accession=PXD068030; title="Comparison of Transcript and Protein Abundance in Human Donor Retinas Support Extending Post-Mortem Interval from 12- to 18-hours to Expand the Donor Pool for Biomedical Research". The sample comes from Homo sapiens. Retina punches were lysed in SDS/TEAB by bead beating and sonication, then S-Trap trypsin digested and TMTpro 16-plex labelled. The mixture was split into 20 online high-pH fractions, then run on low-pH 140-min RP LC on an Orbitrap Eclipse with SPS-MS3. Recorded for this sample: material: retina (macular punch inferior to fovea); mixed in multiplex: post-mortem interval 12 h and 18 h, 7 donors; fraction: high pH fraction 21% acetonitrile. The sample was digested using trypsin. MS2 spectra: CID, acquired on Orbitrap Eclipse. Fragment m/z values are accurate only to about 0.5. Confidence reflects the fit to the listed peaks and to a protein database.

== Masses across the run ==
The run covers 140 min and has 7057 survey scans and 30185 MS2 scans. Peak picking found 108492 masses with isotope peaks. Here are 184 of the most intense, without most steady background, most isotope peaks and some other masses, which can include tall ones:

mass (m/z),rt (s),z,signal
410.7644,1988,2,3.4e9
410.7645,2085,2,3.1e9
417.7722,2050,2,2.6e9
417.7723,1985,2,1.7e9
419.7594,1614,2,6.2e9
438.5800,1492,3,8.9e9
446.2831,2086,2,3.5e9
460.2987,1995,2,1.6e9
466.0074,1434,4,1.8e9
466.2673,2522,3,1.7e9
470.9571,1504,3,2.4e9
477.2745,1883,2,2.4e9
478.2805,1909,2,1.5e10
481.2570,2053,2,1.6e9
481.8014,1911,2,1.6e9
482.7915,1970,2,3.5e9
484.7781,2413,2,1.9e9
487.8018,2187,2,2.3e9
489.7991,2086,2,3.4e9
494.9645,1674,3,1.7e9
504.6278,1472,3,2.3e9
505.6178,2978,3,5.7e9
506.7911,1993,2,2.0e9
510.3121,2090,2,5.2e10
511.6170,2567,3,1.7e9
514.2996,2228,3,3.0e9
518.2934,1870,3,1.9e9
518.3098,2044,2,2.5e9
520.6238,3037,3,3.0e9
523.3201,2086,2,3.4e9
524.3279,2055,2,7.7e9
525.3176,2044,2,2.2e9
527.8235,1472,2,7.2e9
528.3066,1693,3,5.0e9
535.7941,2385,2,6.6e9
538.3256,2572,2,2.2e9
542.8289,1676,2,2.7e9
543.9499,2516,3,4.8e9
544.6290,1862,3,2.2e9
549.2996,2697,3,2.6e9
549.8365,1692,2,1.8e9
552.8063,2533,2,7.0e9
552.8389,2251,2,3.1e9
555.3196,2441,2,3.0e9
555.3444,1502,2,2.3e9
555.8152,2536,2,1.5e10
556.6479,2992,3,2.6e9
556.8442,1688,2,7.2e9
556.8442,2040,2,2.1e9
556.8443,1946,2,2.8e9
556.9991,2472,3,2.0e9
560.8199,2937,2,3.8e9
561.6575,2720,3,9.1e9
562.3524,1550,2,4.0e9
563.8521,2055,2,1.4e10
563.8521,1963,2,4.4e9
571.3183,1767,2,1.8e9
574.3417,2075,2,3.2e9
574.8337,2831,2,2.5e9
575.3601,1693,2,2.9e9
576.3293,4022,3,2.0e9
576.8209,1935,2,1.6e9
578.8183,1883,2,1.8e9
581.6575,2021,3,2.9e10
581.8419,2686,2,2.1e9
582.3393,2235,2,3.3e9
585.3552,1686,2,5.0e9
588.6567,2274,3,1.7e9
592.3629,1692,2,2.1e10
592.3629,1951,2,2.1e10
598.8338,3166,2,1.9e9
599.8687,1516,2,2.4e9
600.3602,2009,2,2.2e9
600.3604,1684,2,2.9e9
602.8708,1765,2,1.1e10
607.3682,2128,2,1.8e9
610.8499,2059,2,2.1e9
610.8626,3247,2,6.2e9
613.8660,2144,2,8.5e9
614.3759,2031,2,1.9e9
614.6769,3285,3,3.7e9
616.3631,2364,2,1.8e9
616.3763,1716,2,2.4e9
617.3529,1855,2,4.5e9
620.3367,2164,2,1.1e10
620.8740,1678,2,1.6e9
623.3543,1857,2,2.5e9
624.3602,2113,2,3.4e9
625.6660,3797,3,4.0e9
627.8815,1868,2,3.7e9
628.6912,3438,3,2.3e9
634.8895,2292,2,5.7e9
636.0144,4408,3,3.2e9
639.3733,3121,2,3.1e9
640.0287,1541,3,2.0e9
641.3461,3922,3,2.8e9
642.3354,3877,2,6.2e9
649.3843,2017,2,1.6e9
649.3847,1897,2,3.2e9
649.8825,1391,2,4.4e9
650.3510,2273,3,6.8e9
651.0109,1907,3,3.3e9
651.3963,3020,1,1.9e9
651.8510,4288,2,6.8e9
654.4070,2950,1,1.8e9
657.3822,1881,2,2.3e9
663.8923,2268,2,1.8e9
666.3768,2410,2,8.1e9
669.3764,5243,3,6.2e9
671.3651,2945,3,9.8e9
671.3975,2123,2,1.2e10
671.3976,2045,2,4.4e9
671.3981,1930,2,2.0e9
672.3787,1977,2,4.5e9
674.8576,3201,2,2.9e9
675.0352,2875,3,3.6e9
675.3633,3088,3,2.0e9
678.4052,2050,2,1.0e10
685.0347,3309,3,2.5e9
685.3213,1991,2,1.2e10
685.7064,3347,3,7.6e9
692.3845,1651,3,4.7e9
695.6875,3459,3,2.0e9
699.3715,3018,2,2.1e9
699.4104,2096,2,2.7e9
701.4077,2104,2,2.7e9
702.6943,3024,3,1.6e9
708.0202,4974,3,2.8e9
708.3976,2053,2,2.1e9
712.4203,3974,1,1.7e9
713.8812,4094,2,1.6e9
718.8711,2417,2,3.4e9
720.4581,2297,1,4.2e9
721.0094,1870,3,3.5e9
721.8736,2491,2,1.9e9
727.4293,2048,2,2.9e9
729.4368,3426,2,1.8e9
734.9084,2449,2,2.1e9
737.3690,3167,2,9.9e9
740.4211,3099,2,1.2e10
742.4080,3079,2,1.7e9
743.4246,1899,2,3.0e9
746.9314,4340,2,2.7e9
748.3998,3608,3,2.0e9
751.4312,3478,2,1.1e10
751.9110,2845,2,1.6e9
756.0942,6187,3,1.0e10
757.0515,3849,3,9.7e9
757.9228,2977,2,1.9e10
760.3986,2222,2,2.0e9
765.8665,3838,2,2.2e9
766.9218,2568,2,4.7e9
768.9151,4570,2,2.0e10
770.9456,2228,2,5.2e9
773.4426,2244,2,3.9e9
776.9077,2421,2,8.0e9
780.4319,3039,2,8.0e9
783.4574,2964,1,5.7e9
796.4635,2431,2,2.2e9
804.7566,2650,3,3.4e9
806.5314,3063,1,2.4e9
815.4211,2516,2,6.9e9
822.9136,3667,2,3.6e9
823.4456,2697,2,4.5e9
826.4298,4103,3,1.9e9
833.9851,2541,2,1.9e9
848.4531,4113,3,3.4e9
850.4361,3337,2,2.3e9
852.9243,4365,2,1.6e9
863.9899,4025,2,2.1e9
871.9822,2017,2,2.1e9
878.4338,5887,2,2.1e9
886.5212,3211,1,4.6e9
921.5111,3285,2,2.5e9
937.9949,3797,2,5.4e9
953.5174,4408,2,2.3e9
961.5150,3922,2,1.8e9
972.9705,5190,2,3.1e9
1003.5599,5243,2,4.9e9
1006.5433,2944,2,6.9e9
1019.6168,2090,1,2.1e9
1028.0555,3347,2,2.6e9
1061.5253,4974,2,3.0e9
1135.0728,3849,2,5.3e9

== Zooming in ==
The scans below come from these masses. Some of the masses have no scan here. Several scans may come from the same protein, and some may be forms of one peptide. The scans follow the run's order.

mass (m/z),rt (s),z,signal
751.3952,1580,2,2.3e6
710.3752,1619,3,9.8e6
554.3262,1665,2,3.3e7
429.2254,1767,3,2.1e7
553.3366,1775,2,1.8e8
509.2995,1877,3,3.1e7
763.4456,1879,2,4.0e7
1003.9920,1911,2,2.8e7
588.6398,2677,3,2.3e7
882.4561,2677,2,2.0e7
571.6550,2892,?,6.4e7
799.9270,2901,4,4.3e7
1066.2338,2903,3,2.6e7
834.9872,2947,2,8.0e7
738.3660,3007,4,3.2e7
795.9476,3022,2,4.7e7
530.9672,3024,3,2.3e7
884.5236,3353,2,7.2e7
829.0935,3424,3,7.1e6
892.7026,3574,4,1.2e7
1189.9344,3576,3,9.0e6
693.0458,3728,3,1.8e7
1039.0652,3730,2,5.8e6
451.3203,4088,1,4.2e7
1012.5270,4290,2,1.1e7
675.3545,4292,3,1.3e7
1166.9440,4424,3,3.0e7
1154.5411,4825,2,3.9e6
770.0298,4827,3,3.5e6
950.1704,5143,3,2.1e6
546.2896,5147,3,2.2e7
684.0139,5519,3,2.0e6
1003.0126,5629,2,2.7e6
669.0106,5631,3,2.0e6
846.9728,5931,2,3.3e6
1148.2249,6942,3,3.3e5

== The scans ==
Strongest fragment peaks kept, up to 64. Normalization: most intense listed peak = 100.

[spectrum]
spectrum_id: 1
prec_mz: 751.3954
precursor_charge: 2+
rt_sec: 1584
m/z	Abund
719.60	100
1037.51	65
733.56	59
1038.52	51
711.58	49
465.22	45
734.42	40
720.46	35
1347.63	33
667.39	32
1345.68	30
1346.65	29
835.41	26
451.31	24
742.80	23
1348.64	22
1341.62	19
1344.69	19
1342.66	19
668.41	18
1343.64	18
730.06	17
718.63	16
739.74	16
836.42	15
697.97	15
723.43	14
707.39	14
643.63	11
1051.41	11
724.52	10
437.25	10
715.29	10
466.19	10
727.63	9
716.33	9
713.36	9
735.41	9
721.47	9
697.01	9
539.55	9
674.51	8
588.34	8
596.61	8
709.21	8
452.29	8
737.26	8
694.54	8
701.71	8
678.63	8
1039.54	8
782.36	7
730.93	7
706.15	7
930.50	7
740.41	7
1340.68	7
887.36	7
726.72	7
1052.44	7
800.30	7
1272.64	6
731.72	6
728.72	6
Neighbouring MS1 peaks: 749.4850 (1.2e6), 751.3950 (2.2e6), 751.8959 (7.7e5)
Peak assignments:
ion	m/z
y(7)	1037.51
y(7) iso1	1038.52
b(1)	465.22
y(3)	667.39
b(5)	835.41
y(1)	451.31
y(3) iso1	668.41
b(5) iso1	836.42
b(7)	1051.41
a(1)	437.25
b(1) iso1	466.19
y(1) iso1	452.29
y(4)	782.36
b(7) iso1	1052.44
Hits:
1. [TMTpro]-C[Carbamidomethyl]PGTDSEK[TMTpro] (prob. 0.90)

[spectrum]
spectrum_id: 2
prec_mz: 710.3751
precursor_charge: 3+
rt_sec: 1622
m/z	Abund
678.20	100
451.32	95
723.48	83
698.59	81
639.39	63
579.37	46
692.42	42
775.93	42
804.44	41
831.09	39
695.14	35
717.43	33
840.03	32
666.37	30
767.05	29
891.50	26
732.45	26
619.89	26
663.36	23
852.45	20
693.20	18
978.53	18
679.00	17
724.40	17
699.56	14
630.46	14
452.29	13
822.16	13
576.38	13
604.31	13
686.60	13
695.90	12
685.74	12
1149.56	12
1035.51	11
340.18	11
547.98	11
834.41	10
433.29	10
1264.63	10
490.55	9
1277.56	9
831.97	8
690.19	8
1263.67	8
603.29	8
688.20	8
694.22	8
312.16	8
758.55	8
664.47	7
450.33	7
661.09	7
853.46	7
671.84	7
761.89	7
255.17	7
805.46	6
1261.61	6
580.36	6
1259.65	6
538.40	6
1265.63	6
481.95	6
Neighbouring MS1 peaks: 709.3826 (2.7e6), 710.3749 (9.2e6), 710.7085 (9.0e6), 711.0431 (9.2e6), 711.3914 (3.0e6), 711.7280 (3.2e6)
Peak assignments:
ion	m/z
y(1)	451.32
y(4)	723.48
b(10)^2	639.39
y(2)	579.37
b(13)^2	775.93
b(5)	804.44
b(14)-H2O^2	831.09
b(11)-H2O^2	695.14
b(4)	717.43
b(14)^2	840.03
y(3)	666.37
b(13)-H2O^2	767.05
b(6)	891.50
b(12)^2	732.45
y(9)^2	619.89
y(10)^2	663.36
y(5)	852.45
b(7)	978.53
y(4) iso1	724.40
b(10)-H2O^2	630.46
y(1) iso1	452.29
a(3) or y(8)^2	576.38
b(3)	604.31
b(9)	1149.56
b(8)	1035.51
y(7)^2	547.98
y(5)-H2O	834.41
b(1)	433.29
b(10)	1277.56
y(5) iso1	853.46
b(5) iso1	805.46
y(2) iso1	580.36
b(10)-H2O	1259.65
Hits:
1. [TMTpro]-QGNLSSSGNQEGSQK[TMTpro] (prob. 0.99)

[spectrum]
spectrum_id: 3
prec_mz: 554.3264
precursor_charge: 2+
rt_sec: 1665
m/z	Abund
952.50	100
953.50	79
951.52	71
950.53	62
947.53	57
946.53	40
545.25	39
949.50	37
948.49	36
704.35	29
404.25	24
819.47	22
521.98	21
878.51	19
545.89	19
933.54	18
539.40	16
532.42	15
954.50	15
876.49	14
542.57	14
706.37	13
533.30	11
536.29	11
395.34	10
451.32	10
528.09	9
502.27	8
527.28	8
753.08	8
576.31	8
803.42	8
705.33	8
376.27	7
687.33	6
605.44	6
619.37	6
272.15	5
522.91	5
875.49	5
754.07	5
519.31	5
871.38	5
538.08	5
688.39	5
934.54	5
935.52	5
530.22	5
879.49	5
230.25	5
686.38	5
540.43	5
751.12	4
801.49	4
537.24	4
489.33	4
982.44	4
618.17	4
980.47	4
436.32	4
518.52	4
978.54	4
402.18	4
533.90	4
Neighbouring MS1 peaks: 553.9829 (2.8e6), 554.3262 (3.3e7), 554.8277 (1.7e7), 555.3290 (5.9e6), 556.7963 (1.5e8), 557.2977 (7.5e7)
Peak assignments:
ion	m/z
precursor-H2O^2	545.25
y(7)	704.35
b(1)	404.25
b(5)	819.47
b(7)	933.54
b(2)	532.42
b(6)	876.49
b(4)	706.37
y(6)	576.31
y(7) iso1	705.33
a(1)	376.27
y(7)-NH3	687.33
b(3)	619.37
y(3)-NH3	272.15
b(7) iso1	934.54
y(7)-H2O	686.38
b(5)-H2O	801.49
y(5)	489.33
y(4)	402.18
Hits:
1. [TMTpro]-VQSSLGGR (prob. 0.99)

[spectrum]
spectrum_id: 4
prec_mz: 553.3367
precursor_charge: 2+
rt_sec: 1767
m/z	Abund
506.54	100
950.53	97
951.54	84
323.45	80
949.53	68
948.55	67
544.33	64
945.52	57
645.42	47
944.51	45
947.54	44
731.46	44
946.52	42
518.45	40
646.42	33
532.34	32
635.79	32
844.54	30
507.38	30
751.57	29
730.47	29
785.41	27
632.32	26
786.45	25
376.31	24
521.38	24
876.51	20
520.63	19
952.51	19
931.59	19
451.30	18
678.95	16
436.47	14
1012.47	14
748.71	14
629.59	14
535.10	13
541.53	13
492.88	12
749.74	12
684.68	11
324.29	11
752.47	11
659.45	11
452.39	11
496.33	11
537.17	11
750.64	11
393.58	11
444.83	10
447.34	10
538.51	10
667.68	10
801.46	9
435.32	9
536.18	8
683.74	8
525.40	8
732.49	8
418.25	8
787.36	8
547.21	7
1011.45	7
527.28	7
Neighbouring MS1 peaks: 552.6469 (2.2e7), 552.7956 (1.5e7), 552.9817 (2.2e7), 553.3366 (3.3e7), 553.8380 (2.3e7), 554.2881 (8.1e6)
Peak assignments:
ion	m/z
precursor-H2O^2	544.33
b(5)	731.46
b(3)	518.45
b(6)	844.54
y(7)	730.47
b(4)	632.32
b(1)	376.31
b(7)	931.59
y(6)	659.45
b(2)	447.34
b(5) iso1	732.49
Hits:
1. [TMTpro]-AAANVISR (prob. 0.90)

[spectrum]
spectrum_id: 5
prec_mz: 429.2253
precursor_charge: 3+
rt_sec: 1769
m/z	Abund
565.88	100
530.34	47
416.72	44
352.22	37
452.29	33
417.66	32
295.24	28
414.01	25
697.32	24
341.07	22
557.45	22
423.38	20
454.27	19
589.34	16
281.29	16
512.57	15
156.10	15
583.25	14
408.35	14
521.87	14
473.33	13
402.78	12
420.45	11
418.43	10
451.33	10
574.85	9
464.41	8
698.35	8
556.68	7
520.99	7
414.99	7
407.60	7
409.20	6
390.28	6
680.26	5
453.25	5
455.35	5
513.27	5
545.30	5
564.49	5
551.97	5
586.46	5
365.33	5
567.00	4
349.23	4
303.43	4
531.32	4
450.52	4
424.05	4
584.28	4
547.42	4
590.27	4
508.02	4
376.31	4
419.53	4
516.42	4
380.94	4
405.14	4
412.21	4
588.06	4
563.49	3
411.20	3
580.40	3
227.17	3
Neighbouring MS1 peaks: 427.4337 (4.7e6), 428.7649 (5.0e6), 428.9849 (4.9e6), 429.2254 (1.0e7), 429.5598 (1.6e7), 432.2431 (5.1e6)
Peak assignments:
ion	m/z
b(7)^2	565.88
b(6)^2	530.34
b(4)^2	416.72
b(3)^2	352.22
b(1)	452.29
b(2)^2	295.24
y(6)	697.32
y(3)	341.07
precursor-H2O^3	423.38
y(4)	454.27
b(2)	589.34
y(1)	156.10
y(5)	583.25
b(5)^2	473.33
b(5)-H2O^2	464.41
y(6) iso1	698.35
b(1) iso1	453.25
y(4) iso1	455.35
y(6)^2	349.23
y(5) iso1	584.28
b(2) iso1	590.27
y(2)	227.17
Hits:
1. [TMTpro]-FHNELNAH (prob. 0.99)

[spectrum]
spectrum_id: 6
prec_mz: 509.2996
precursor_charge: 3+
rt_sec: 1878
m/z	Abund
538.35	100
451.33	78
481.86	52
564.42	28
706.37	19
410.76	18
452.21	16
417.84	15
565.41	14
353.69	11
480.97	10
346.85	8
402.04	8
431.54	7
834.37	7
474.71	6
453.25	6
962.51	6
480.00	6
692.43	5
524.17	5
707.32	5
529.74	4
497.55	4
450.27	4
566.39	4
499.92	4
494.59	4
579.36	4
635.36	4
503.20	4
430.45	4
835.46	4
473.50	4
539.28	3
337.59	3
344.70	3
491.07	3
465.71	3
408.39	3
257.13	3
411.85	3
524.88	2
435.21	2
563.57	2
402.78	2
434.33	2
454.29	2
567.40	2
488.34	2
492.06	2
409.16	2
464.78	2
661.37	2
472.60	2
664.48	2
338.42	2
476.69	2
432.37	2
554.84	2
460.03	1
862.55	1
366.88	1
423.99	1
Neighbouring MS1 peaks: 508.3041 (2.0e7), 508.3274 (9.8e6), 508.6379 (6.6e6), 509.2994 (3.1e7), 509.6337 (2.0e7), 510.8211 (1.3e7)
Peak assignments:
ion	m/z
b(7)^2	538.35
y(1)	451.33
b(6)^2	481.86
y(2)	564.42
b(4)	706.37
y(4)^2	410.76
y(1) iso1	452.21
b(5)^2	417.84
y(2) iso1	565.41
b(4)^2	353.69
b(5)	834.37
b(6)	962.51
y(3)	692.43
b(4) iso1	707.32
b(3)	635.36
b(5) iso1	835.46
y(1)-NH3	434.33
Hits:
1. [TMTpro]-DNTAQQIK[TMTpro] (prob. 0.98)

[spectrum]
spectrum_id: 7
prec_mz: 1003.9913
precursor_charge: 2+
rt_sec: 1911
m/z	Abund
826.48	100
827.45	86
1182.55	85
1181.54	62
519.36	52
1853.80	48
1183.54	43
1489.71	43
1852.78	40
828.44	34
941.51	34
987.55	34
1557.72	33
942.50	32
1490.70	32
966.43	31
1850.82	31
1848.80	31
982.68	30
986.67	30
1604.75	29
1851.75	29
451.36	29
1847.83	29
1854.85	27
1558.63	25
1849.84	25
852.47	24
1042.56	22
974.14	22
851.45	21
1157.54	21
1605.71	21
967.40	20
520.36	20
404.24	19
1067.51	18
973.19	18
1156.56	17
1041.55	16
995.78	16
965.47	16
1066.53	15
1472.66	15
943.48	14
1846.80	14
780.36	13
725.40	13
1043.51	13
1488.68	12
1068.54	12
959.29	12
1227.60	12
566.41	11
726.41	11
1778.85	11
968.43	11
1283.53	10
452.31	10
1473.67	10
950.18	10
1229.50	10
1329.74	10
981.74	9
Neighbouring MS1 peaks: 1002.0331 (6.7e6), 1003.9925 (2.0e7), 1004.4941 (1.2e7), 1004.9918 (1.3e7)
Peak assignments:
ion	m/z
y(4)	826.48
b(8)	1181.54
b(2)	519.36
y(5)	941.51
y(1)	451.36
y(6)	1042.56
b(5)	851.45
b(2) iso1	520.36
b(1)	404.24
y(7)	1156.56
b(6)	965.47
b(7)	1066.53
b(4)	780.36
y(3)	725.40
y(6) iso1	1043.51
y(10)	1488.68
y(8)	1227.60
y(1) iso1	452.31
Hits:
1. [TMTpro]-VDC[Carbamidomethyl]TANTN[Deamidated]TC[Carbamidomethyl]NK[TMTpro] (prob. 0.80)
2. [TMTpro]-VDC[Carbamidomethyl]TANTNTC[Carbamidomethyl]N[Deamidated]K[TMTpro] (prob. 0.20)
Too few site-determining ions to place the modification firmly.

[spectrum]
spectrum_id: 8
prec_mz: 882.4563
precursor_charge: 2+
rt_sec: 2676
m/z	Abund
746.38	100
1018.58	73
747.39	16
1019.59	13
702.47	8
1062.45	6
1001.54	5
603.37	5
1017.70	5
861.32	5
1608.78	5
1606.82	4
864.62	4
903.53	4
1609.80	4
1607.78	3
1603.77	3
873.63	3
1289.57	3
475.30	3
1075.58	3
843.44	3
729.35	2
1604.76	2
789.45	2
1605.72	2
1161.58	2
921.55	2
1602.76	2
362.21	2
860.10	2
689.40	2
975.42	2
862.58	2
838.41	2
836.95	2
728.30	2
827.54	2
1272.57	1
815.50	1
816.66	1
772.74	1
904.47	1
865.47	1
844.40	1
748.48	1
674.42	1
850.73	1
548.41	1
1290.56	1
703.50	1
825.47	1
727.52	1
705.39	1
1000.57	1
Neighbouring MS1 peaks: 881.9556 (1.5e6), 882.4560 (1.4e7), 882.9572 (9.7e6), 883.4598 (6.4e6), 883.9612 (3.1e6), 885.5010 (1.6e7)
Peak assignments:
ion	m/z
y(7)	746.38
b(7)	1018.58
y(7) iso1	747.39
b(7) iso1	1019.59
b(4)	702.47
y(10)	1062.45
b(7)-NH3	1001.54
b(3)	603.37
y(8)	861.32
b(6)	903.53
precursor-H2O^2	873.63
y(12)	1289.57
b(2)	475.30
b(8)	1075.58
y(8)-H2O	843.44
y(7)-NH3	729.35
b(5)	789.45
y(11)	1161.58
b(6) iso1	904.47
y(12) iso1	1290.56
b(4) iso1	703.50
b(7)-H2O	1000.57
Hits:
1. [TMTpro]-GIQVSNN[Deamidated]GPC[Carbamidomethyl]LGSR (prob. 0.99)

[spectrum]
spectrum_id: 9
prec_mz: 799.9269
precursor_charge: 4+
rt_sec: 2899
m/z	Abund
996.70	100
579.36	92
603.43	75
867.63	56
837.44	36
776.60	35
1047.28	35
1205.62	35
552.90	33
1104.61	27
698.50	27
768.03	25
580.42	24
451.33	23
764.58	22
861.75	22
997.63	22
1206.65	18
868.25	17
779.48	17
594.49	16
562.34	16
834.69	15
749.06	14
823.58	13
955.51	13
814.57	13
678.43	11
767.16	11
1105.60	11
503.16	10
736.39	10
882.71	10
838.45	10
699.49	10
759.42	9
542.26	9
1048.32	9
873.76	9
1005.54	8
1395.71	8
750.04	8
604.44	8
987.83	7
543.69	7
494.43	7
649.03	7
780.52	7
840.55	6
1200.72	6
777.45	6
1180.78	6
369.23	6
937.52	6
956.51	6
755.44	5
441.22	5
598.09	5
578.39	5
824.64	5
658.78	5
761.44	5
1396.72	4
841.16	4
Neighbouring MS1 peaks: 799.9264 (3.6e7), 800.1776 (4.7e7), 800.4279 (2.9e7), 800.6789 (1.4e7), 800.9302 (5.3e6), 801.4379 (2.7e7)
Peak assignments:
ion	m/z
y(16)^2	996.70
y(2)	579.36
b(9)^2	603.43
b(5)	837.44
y(12)^2	776.60
y(17)^2	1047.28
b(9)	1205.62
b(8)^2	552.90
b(8)	1104.61
y(2) iso1	580.42
y(1)	451.33
b(9) iso1	1206.65
y(4)	779.48
y(2)-NH3	562.34
b(13)^2	823.58
b(13)-H2O^2	814.57
y(3)	678.43
b(8) iso1	1105.60
b(4)	736.39
b(5) iso1	838.45
b(12)^2	759.42
b(7)	1005.54
y(4) iso1	780.52
y(13)^2	840.55
b(21)-H2O^2	1200.72
y(20)^2	1180.78
y(4)-H2O	761.44
Hits:
1. [TMTpro]-DSTQTPAVTPQSQPATTDSTVTVQK[TMTpro] (prob. 0.90)

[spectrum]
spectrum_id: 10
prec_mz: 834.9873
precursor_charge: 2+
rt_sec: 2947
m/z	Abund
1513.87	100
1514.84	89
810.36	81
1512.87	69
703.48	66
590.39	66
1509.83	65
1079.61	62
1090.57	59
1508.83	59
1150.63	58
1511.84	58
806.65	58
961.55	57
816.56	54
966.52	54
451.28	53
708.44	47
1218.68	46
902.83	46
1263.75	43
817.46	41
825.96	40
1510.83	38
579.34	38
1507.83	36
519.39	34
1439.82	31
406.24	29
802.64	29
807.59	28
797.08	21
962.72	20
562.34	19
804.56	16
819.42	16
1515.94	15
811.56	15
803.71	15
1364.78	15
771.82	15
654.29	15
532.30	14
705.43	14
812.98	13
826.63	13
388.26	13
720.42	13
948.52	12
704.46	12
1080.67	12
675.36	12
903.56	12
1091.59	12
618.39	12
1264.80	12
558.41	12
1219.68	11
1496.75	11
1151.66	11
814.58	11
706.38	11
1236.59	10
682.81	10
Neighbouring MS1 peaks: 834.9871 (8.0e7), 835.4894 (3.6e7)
Peak assignments:
ion	m/z
b(4)	703.48
b(3)	590.39
y(6)	1079.61
b(7)	1090.57
y(7)	1150.63
b(6)	961.55
y(5)	966.52
y(1)	451.28
y(3)	708.44
b(8)	1218.68
y(8)	1263.75
precursor-H2O^2	825.96
y(2)	579.34
b(2)	519.39
b(1)	406.24
b(6) iso1	962.72
a(3) or y(2)-NH3	562.34
a(5)	804.56
y(4)-H2O	819.42
y(5)-H2O	948.52
b(4) iso1	704.46
y(6) iso1	1080.67
b(7) iso1	1091.59
y(8) iso1	1264.80
b(8) iso1	1219.68
y(7) iso1	1151.66
b(5)-H2O	814.58
Hits:
1. [TMTpro]-TLALEEEQK[TMTpro] (prob. 0.99)

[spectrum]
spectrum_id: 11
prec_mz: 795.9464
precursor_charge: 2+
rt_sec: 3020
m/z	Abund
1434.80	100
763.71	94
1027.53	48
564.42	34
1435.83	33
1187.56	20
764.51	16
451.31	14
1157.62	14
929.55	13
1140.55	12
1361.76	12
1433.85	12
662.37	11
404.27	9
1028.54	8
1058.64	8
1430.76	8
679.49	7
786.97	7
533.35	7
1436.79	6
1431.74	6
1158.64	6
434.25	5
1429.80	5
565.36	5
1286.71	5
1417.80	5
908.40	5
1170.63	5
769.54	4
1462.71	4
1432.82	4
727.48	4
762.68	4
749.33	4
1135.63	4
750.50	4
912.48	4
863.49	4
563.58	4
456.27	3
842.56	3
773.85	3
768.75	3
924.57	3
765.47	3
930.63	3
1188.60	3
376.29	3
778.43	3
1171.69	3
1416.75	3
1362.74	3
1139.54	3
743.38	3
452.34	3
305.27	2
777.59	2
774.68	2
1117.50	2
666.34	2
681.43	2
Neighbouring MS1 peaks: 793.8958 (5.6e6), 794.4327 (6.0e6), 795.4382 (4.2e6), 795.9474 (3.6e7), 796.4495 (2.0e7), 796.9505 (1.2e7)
Peak assignments:
ion	m/z
b(6)	1027.53
y(2)	564.42
y(7)	1187.56
y(1)	451.31
y(5)	929.55
b(7)	1140.55
b(3)	662.37
b(1)	404.27
b(6) iso1	1028.54
y(6)	1058.64
y(3)	679.49
precursor-H2O^2	786.97
b(2)	533.35
y(1)-NH3	434.25
y(2) iso1	565.36
y(7)-NH3	1170.63
b(4)	749.33
y(4)	842.56
y(5) iso1	930.63
y(7) iso1	1188.60
a(1)	376.29
y(7)-NH3 iso1	1171.69
y(1) iso1	452.34
Hits:
1. [TMTpro]-VEESYDLK[TMTpro] (prob. 0.99)

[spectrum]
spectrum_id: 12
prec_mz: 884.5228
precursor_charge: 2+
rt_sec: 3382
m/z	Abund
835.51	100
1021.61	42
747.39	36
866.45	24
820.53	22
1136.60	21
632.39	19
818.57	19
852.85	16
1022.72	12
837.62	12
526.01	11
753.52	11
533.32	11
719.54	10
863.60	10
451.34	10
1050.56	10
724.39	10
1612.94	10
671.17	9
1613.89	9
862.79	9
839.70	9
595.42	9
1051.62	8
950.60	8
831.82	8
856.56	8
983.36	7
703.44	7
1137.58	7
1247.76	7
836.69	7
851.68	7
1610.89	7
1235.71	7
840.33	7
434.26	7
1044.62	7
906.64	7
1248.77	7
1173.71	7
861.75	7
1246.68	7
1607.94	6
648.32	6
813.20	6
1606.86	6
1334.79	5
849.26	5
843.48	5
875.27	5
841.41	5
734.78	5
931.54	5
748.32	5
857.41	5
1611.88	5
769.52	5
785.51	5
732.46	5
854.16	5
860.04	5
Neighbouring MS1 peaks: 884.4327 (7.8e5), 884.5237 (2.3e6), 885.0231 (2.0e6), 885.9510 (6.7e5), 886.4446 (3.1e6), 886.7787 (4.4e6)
Peak assignments:
ion	m/z
y(7)	1021.61
b(4)	747.39
y(5)-NH3	820.53
y(8)	1136.60
b(3)	632.39
b(5)	818.57
y(7) iso1	1022.72
y(5)	837.62
b(2)	533.32
a(4)	719.54
y(1)	451.34
y(4)	724.39
y(3)	595.42
y(6)	950.60
y(8) iso1	1137.58
y(9)	1235.71
b(7)	1044.62
b(8)	1173.71
y(10)	1334.79
b(6)	931.54
b(4) iso1	748.32
Hits:
1. [TMTpro]-EVVN[Deamidated]AIIESGK[TMTpro] (prob. 0.99)

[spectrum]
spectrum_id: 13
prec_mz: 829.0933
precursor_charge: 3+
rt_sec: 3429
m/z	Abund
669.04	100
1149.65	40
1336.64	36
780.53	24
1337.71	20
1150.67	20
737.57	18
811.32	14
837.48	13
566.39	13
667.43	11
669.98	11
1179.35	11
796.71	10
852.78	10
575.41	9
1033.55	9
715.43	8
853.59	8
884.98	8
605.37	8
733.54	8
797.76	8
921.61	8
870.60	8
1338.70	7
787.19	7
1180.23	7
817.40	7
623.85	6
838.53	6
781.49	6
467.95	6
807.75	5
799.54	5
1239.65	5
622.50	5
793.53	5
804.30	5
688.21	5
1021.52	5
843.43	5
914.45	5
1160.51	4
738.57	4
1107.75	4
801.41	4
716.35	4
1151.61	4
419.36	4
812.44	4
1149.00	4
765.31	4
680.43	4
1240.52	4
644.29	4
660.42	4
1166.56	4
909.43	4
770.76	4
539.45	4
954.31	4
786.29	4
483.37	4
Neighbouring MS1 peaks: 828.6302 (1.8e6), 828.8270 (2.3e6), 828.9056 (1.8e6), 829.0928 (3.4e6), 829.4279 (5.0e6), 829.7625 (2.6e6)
Peak assignments:
ion	m/z
y(12)^2	669.04
b(8)	1149.65
y(12)	1336.64
b(4)	780.53
y(12) iso1	1337.71
b(8) iso1	1150.67
b(5)	837.48
b(3)	667.43
b(8)^2	575.41
y(6)	715.43
b(15)^2	921.61
b(5) iso1	838.53
b(4) iso1	781.49
y(11)	1239.65
b(7)	1021.52
y(7)	843.43
y(8)	914.45
b(18)^2	1107.75
y(6) iso1	716.35
y(11) iso1	1240.52
y(5)	644.29
b(2)	539.45
Hits:
1. [TMTpro]-YAQLGPSQPPDLAQAQDEPR (prob. 0.99)

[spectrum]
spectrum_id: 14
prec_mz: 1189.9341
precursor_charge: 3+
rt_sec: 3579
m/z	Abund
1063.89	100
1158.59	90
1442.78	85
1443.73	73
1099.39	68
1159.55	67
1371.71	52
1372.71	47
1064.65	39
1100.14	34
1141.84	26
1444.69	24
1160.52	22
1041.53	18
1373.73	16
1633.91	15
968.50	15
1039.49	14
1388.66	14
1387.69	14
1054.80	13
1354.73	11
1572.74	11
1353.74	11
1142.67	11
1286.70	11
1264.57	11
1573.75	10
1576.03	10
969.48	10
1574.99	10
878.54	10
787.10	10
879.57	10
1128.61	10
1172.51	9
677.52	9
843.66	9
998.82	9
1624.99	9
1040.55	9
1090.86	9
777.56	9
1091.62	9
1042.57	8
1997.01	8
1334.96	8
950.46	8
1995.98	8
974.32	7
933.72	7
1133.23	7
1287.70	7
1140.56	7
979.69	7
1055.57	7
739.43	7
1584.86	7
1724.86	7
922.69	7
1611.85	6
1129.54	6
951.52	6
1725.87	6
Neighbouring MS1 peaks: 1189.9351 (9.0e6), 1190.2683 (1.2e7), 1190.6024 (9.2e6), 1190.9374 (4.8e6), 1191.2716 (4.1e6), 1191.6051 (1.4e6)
Peak assignments:
ion	m/z
y(20)^2	1063.89
y(10)	1158.59
b(12)	1442.78
b(12) iso1	1443.73
y(21)^2	1099.39
y(10) iso1	1159.55
b(11)	1371.71
b(11) iso1	1372.71
b(21)^2	1141.84
b(7)	1041.53
y(12) iso1	1388.66
y(12)	1387.69
b(11)-NH3	1354.73
y(14)	1572.74
b(11)-H2O	1353.74
y(11)	1286.70
y(25)^2	1264.57
y(14) iso1	1573.75
b(6)	878.54
y(14)^2	787.10
b(8)	1128.61
y(15)^2	843.66
b(18)^2	998.82
b(20)^2 or y(21)-NH3^2	1090.86
b(5)	777.56
b(7) iso1	1042.57
b(18) iso1	1997.01
b(18)	1995.98
y(11) iso1	1287.70
y(10)-H2O	1140.56
y(18)^2	979.69
b(15)	1724.86
y(17)^2	922.69
b(8) iso1	1129.54
b(15) iso1	1725.87
Hits:
1. [TMTpro]-ISNSATYSGSVAPANSALGQTQPSDQDTLVQR (prob. 0.90)

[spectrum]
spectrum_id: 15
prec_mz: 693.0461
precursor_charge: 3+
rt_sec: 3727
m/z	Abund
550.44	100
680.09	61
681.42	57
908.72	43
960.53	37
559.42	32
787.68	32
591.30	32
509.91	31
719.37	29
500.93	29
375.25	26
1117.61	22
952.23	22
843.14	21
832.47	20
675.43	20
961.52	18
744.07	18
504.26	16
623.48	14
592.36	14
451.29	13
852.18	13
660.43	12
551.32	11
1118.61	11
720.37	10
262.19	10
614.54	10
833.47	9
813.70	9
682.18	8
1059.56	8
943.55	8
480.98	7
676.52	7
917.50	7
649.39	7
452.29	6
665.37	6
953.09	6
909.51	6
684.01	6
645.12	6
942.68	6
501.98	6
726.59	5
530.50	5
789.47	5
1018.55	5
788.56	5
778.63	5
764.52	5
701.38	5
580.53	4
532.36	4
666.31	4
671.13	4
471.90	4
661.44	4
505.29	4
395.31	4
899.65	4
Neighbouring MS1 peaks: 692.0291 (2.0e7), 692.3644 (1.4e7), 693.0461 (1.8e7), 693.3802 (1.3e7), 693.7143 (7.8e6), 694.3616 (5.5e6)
Peak assignments:
ion	m/z
b(7)-H2O^2	550.44
b(9)^2	680.09
b(13)^2	908.72
y(8)	960.53
b(7)^2	559.42
b(11)^2	787.68
y(5)	591.30
b(6)^2	509.91
y(6)	719.37
y(3)	375.25
b(7)	1117.61
b(14)^2	952.23
b(12)-H2O^2	843.14
y(7)	832.47
y(8) iso1	961.52
b(10)^2	744.07
y(4)	504.26
b(8)^2	623.48
y(5) iso1	592.36
b(12)^2	852.18
b(3)	660.43
b(7) iso1	1118.61
y(6) iso1	720.37
y(2)	262.19
b(8)-H2O^2	614.54
y(7) iso1	833.47
y(9)	1059.56
y(8)^2	480.98
b(5)	917.50
y(9)^2	530.50
b(4)	789.47
b(6)	1018.55
y(13)-H2O^2	764.52
y(6)-H2O	701.38
b(2)	532.36
y(8)-H2O^2	471.90
b(3) iso1	661.44
y(4) iso1	505.29
Hits:
1. [TMTpro]-NLQEQTVQLQSELSR (prob. 0.99)

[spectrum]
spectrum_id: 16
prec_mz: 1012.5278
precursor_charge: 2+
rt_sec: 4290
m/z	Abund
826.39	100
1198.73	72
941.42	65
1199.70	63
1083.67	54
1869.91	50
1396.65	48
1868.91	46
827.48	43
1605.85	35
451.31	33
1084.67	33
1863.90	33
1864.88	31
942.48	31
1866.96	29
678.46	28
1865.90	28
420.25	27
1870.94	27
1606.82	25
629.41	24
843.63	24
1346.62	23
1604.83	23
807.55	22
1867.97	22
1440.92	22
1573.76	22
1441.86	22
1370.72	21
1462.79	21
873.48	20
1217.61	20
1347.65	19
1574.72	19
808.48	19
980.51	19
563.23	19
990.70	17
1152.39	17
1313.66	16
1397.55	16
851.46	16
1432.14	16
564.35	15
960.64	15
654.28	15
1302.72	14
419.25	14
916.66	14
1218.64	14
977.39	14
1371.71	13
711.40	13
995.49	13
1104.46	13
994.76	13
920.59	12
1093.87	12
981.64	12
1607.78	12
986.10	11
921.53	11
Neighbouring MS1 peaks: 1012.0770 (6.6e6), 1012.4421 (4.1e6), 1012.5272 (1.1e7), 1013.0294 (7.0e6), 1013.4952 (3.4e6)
Peak assignments:
ion	m/z
b(5)	826.39
y(7)	1198.73
b(6)	941.42
y(7) iso1	1199.70
y(6)	1083.67
b(5) iso1	827.48
y(1)	451.31
y(6) iso1	1084.67
b(6) iso1	942.48
y(3)	678.46
b(1)	420.25
b(9)	1346.62
y(11)	1604.83
y(4)	807.55
b(11)	1573.76
y(9)	1370.72
b(8)	1217.61
b(9) iso1	1347.65
b(11) iso1	1574.72
y(8)	1313.66
b(3)	654.28
b(8) iso1	1218.64
y(9) iso1	1371.71
b(4)	711.40
b(7)	1104.46
y(5)	920.59
Hits:
1. [TMTpro]-DSFGN[Deamidated]DYIENLK[TMTpro] (prob. 0.99)

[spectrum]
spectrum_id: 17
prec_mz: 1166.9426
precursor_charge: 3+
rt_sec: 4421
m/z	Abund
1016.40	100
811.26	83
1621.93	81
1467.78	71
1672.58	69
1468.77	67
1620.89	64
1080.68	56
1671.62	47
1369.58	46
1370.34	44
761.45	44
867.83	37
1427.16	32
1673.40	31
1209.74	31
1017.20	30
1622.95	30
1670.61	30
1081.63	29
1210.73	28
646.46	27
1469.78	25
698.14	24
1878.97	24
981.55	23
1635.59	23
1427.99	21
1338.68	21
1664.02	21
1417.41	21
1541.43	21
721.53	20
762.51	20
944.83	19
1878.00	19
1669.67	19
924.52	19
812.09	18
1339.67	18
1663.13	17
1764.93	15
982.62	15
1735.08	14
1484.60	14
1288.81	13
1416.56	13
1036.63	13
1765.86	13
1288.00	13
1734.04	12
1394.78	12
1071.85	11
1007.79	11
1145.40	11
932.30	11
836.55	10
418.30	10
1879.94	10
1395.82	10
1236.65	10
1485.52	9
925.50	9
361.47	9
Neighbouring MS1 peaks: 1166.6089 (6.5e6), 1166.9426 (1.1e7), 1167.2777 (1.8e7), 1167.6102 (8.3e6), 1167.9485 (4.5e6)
Peak assignments: none made
Hits: unidentified

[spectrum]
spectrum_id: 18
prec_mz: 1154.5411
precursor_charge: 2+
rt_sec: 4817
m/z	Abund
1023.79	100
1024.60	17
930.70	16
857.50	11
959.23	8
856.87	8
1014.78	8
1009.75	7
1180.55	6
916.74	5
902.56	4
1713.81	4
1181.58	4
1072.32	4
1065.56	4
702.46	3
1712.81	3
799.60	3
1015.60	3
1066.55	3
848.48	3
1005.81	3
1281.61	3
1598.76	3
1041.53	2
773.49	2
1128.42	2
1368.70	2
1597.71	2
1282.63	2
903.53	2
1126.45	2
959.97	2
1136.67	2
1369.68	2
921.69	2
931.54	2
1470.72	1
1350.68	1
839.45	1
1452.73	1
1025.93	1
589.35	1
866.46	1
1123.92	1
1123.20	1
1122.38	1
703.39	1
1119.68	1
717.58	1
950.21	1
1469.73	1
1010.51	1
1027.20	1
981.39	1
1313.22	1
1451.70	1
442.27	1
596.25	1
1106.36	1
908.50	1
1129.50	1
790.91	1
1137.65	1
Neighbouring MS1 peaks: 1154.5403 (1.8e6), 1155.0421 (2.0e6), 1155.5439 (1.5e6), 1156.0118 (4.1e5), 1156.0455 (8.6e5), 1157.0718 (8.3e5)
Peak assignments:
ion	m/z
b(15)^2	1023.79
b(13)^2	930.70
b(14)^2	959.23
b(12)^2	856.87
b(15)-H2O^2 or b(15)-NH3^2	1014.78
b(7)	1180.55
b(5)	902.56
b(12) iso1	1713.81
b(7) iso1	1181.58
b(6)	1065.56
b(3)	702.46
b(12)	1712.81
b(6) iso1	1066.55
b(8)	1281.61
b(11) iso1	1598.76
b(4)	773.49
y(10)	1128.42
b(9)	1368.70
b(11)	1597.71
b(8) iso1	1282.63
b(5) iso1	903.53
b(9) iso1	1369.68
b(3) iso1	703.39
b(10)	1469.73
y(5)	596.25
y(10) iso1	1129.50
Hits:
1. [TMTpro]-HFIAEYDTSTQDFGEPF (prob. 0.99)

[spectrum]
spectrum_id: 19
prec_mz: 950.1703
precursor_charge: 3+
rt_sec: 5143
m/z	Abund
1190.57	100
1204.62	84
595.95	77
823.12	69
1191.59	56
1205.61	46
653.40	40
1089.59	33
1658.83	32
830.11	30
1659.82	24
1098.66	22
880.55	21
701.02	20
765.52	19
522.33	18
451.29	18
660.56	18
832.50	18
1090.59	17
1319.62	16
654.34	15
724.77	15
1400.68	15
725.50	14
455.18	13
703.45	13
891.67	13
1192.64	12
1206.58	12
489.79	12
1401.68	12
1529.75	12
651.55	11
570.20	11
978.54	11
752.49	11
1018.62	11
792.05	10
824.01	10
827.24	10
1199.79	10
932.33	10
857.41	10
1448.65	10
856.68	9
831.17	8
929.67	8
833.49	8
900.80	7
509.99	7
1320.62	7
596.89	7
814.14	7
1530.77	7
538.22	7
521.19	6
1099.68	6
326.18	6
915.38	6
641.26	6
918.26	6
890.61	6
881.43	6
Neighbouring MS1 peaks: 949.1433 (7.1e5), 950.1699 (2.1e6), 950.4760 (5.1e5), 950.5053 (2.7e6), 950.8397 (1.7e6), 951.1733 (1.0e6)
Peak assignments:
ion	m/z
y(8)	1190.57
b(8)	1204.62
y(8)^2	595.95
y(12)^2	823.12
y(8) iso1	1191.59
b(8) iso1	1205.61
y(3)	653.40
b(7)	1089.59
b(12)	1658.83
b(12)^2	830.11
b(12) iso1	1659.82
b(17)^2	1098.66
y(13)^2	880.55
b(10)^2	701.02
b(11)^2 or y(11)-H2O^2	765.52
y(2)	522.33
y(1)	451.29
y(9)^2	660.56
b(5)	832.50
b(7) iso1	1090.59
y(9)	1319.62
y(3) iso1	654.34
y(10)^2	724.77
b(10)	1400.68
b(4)	703.45
y(6)^2	489.79
b(10) iso1	1401.68
b(11)	1529.75
b(9)^2 or y(9)-H2O^2	651.55
y(6)	978.54
y(4)	752.49
b(6)	1018.62
b(19)^2	1199.79
y(10)	1448.65
b(5) iso1	833.49
b(6)^2	509.99
y(9) iso1	1320.62
y(12)-H2O^2	814.14
Hits:
1. [TMTpro]-VVTVEWADPVEEPDPEVMAK[TMTpro] (prob. 0.99)

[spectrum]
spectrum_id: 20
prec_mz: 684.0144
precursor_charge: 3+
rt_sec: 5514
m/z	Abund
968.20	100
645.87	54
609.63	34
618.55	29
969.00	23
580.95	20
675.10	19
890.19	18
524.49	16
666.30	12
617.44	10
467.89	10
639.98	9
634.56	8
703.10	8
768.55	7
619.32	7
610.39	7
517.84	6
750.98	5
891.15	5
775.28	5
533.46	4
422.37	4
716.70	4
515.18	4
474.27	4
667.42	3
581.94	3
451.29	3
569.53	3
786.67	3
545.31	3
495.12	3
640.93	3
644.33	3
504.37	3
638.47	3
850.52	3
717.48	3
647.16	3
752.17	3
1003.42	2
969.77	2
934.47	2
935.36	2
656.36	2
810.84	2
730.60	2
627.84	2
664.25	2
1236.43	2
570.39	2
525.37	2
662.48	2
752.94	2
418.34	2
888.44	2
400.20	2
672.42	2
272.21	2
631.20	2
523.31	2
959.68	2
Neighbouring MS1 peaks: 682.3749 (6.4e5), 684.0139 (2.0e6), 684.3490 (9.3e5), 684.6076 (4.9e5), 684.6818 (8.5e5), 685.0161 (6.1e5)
Peak assignments:
ion	m/z
b(14)^2	968.20
y(5)	645.87
b(8)^2	580.95
b(4)	675.10
y(7)	890.19
b(7)^2	524.49
b(6)^2	467.89
y(7) iso1	891.15
y(6)	775.28
y(8)	1003.42
b(6)	934.47
Hits:
1. [TMTpro]-DAALC[Carbamidomethyl]VLIDEMNERP (prob. 0.99)

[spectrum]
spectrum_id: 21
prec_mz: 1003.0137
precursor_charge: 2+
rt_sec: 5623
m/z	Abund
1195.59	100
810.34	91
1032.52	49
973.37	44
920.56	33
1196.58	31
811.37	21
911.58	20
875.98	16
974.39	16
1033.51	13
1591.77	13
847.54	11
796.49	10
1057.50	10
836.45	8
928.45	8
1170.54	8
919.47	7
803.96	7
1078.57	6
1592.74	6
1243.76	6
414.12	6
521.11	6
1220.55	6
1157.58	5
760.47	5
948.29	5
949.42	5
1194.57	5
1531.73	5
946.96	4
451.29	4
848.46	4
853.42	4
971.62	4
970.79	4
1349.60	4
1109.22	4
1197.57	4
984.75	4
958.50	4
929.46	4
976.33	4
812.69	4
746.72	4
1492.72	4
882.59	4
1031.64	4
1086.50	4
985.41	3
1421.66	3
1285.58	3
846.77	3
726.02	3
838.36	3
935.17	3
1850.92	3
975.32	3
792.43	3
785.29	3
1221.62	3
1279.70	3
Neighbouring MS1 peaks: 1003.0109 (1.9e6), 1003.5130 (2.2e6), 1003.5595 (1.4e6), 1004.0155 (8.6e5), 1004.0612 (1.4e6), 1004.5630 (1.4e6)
Peak assignments:
ion	m/z
b(8)	1195.59
y(7)	810.34
b(7)	1032.52
y(8)	973.37
b(8) iso1	1196.58
y(7) iso1	811.37
y(8) iso1	974.39
b(7) iso1	1033.51
b(12)	1591.77
b(6)	919.47
b(12) iso1	1592.74
y(3)	414.12
y(10)	1157.58
b(5)	848.46
b(11)	1492.72
y(9)	1086.50
b(10)	1421.66
y(7)-H2O	792.43
Hits:
1. [TMTpro]-DVVTEAIYPEAVTM[Oxidation]F (prob. 0.99)

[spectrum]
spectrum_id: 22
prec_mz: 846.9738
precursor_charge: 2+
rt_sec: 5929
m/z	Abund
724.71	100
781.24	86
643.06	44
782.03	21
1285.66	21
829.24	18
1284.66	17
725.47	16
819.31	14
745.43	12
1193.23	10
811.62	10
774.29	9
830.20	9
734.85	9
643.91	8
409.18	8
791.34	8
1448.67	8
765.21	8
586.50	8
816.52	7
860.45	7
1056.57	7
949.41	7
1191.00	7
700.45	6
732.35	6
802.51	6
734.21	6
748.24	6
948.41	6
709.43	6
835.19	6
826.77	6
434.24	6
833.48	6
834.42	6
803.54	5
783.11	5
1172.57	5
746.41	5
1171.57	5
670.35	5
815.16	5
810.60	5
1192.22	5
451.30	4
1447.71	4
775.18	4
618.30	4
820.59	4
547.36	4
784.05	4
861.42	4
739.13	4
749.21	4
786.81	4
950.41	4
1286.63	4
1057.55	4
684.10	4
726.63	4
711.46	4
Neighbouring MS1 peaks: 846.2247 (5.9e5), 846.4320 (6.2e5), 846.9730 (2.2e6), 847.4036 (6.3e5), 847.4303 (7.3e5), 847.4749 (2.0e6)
Peak assignments:
ion	m/z
b(9)	1284.66
b(4)	745.43
y(3)	409.18
b(5)	860.45
b(7)	1056.57
y(8)	948.41
y(7)	833.48
b(4) iso1	746.41
b(8)	1171.57
b(10)	1447.71
a(3)	618.30
b(5) iso1	861.42
b(7) iso1	1057.55
Hits:
1. [TMTpro]-VEIVDPVDIYLN (prob. 0.90)

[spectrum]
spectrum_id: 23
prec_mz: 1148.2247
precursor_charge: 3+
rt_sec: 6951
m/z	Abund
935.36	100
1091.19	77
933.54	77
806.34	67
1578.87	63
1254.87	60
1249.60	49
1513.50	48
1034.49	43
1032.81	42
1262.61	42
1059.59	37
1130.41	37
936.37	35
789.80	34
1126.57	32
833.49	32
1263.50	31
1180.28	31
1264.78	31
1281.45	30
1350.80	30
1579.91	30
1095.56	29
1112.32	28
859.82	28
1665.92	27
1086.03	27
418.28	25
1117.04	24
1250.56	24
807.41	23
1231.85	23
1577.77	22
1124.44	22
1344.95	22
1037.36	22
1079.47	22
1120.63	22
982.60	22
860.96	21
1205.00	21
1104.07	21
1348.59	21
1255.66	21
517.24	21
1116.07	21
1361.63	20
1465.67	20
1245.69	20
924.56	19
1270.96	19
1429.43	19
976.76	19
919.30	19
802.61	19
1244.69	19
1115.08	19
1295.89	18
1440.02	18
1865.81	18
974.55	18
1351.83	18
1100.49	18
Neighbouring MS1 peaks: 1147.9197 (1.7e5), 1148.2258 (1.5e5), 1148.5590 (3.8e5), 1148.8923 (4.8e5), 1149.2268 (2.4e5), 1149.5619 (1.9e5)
Peak assignments:
ion	m/z
y(7)	935.36
b(18)^2	1091.19
y(6)	806.34
b(12)	1578.87
b(21)^2	1254.87
b(9)	1249.60
b(25)^2	1513.50
y(8)	1034.49
b(17)-H2O^2	1032.81
y(10)	1262.61
y(7) iso1	936.37
b(13)^2	833.49
y(10) iso1	1263.50
b(10)	1350.80
b(12) iso1	1579.91
b(13)	1665.92
y(3)	418.28
b(9) iso1	1250.56
y(6) iso1	807.41
y(13)	1577.77
b(20)^2	1205.00
y(4)	517.24
y(11)	1361.63
b(11)	1465.67
b(10) iso1	1351.83
Hits:
1. [TMTpro]-GTMSLQDVLTDLSAESEVLDVEC[Carbamidomethyl]EVQDR (prob. 0.99)

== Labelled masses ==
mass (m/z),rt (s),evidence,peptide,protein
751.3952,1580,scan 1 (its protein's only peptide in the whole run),[TMTpro]-C[Carbamidomethyl]PGTDSEK[TMTpro],NMT2 (rests on one peptide)
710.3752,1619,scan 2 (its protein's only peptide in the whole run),[TMTpro]-QGNLSSSGNQEGSQK[TMTpro],"FLG2, a contaminant (rests on one peptide)"
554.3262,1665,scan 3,[TMTpro]-VQSSLGGR,ACSL1
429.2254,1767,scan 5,[TMTpro]-FHNELNAH,TPR
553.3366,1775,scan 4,[TMTpro]-AAANVISR,RBKS
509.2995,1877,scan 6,[TMTpro]-DNTAQQIK[TMTpro],SERPINB3
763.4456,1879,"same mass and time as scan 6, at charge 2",[TMTpro]-DNTAQQIK[TMTpro],SERPINB3
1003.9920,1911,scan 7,[TMTpro]-VDC[Carbamidomethyl]TANTN[Deamidated]TC[Carbamidomethyl]NK[TMTpro] (site uncertain),PDIA3
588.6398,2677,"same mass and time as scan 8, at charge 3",[TMTpro]-GIQVSNN[Deamidated]GPC[Carbamidomethyl]LGSR,ACSL1
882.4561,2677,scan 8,[TMTpro]-GIQVSNN[Deamidated]GPC[Carbamidomethyl]LGSR,ACSL1
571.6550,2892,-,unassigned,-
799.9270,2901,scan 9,[TMTpro]-DSTQTPAVTPQSQPATTDSTVTVQK[TMTpro],CPT2
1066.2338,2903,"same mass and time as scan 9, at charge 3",[TMTpro]-DSTQTPAVTPQSQPATTDSTVTVQK[TMTpro],CPT2
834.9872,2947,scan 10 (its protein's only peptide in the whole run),[TMTpro]-TLALEEEQK[TMTpro],HHATL (rests on one peptide)
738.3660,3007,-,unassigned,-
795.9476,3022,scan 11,[TMTpro]-VEESYDLK[TMTpro],SERPINB3
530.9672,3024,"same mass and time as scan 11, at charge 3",[TMTpro]-VEESYDLK[TMTpro],SERPINB3
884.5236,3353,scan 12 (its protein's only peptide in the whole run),[TMTpro]-EVVN[Deamidated]AIIESGK[TMTpro],LANCL2 (rests on one peptide)
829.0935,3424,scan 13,[TMTpro]-YAQLGPSQPPDLAQAQDEPR,PURA
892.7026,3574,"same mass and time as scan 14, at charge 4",[TMTpro]-ISNSATYSGSVAPANSALGQTQPSDQDTLVQR,PDLIM5
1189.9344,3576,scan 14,[TMTpro]-ISNSATYSGSVAPANSALGQTQPSDQDTLVQR,PDLIM5
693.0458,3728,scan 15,[TMTpro]-NLQEQTVQLQSELSR,TPR
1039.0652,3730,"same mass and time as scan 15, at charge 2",[TMTpro]-NLQEQTVQLQSELSR,TPR
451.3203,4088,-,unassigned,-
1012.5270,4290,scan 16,[TMTpro]-DSFGN[Deamidated]DYIENLK[TMTpro],RBKS
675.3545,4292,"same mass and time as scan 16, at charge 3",[TMTpro]-DSFGN[Deamidated]DYIENLK[TMTpro],RBKS
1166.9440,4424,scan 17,unassigned,-
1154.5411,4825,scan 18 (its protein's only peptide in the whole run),[TMTpro]-HFIAEYDTSTQDFGEPF,PPHLN1 (rests on one peptide)
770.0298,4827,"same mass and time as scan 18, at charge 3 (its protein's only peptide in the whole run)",[TMTpro]-HFIAEYDTSTQDFGEPF,PPHLN1 (rests on one peptide)
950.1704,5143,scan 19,[TMTpro]-VVTVEWADPVEEPDPEVMAK[TMTpro],HNRNPR
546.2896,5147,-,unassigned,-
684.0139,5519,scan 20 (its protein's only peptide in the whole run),[TMTpro]-DAALC[Carbamidomethyl]VLIDEMNERP,MED7 (rests on one peptide)
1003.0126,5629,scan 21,[TMTpro]-DVVTEAIYPEAVTM[Oxidation]F,PPP2R5D
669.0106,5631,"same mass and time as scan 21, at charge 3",[TMTpro]-DVVTEAIYPEAVTM[Oxidation]F,PPP2R5D
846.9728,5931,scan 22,[TMTpro]-VEIVDPVDIYLN,PGM5
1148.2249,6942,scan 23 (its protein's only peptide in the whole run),[TMTpro]-GTMSLQDVLTDLSAESEVLDVEC[Carbamidomethyl]EVQDR,DAGLB (rests on one peptide)

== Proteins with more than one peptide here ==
- Scans 3 and 8: 2 peptides of Long-chain-fatty-acid--CoA ligase 1 (ACSL1, P33121). These scans cover residues 99-112 and 420-427 of its 698 residues.
- Scans 4 and 16: 2 peptides of Ribokinase (RBKS, Q9H477). These scans cover residues 78-89 and 138-145 of its 322 residues.
- Scans 5 and 15: 2 peptides of Nucleoprotein TPR (TPR, P12270). These scans cover residues 275-282 and 1513-1527 of its 2363 residues.
- Scans 6 and 11: 2 peptides of Serpin B3 (SERPINB3, P29508). These scans cover residues 47-54 and 289-296 of its 390 residues.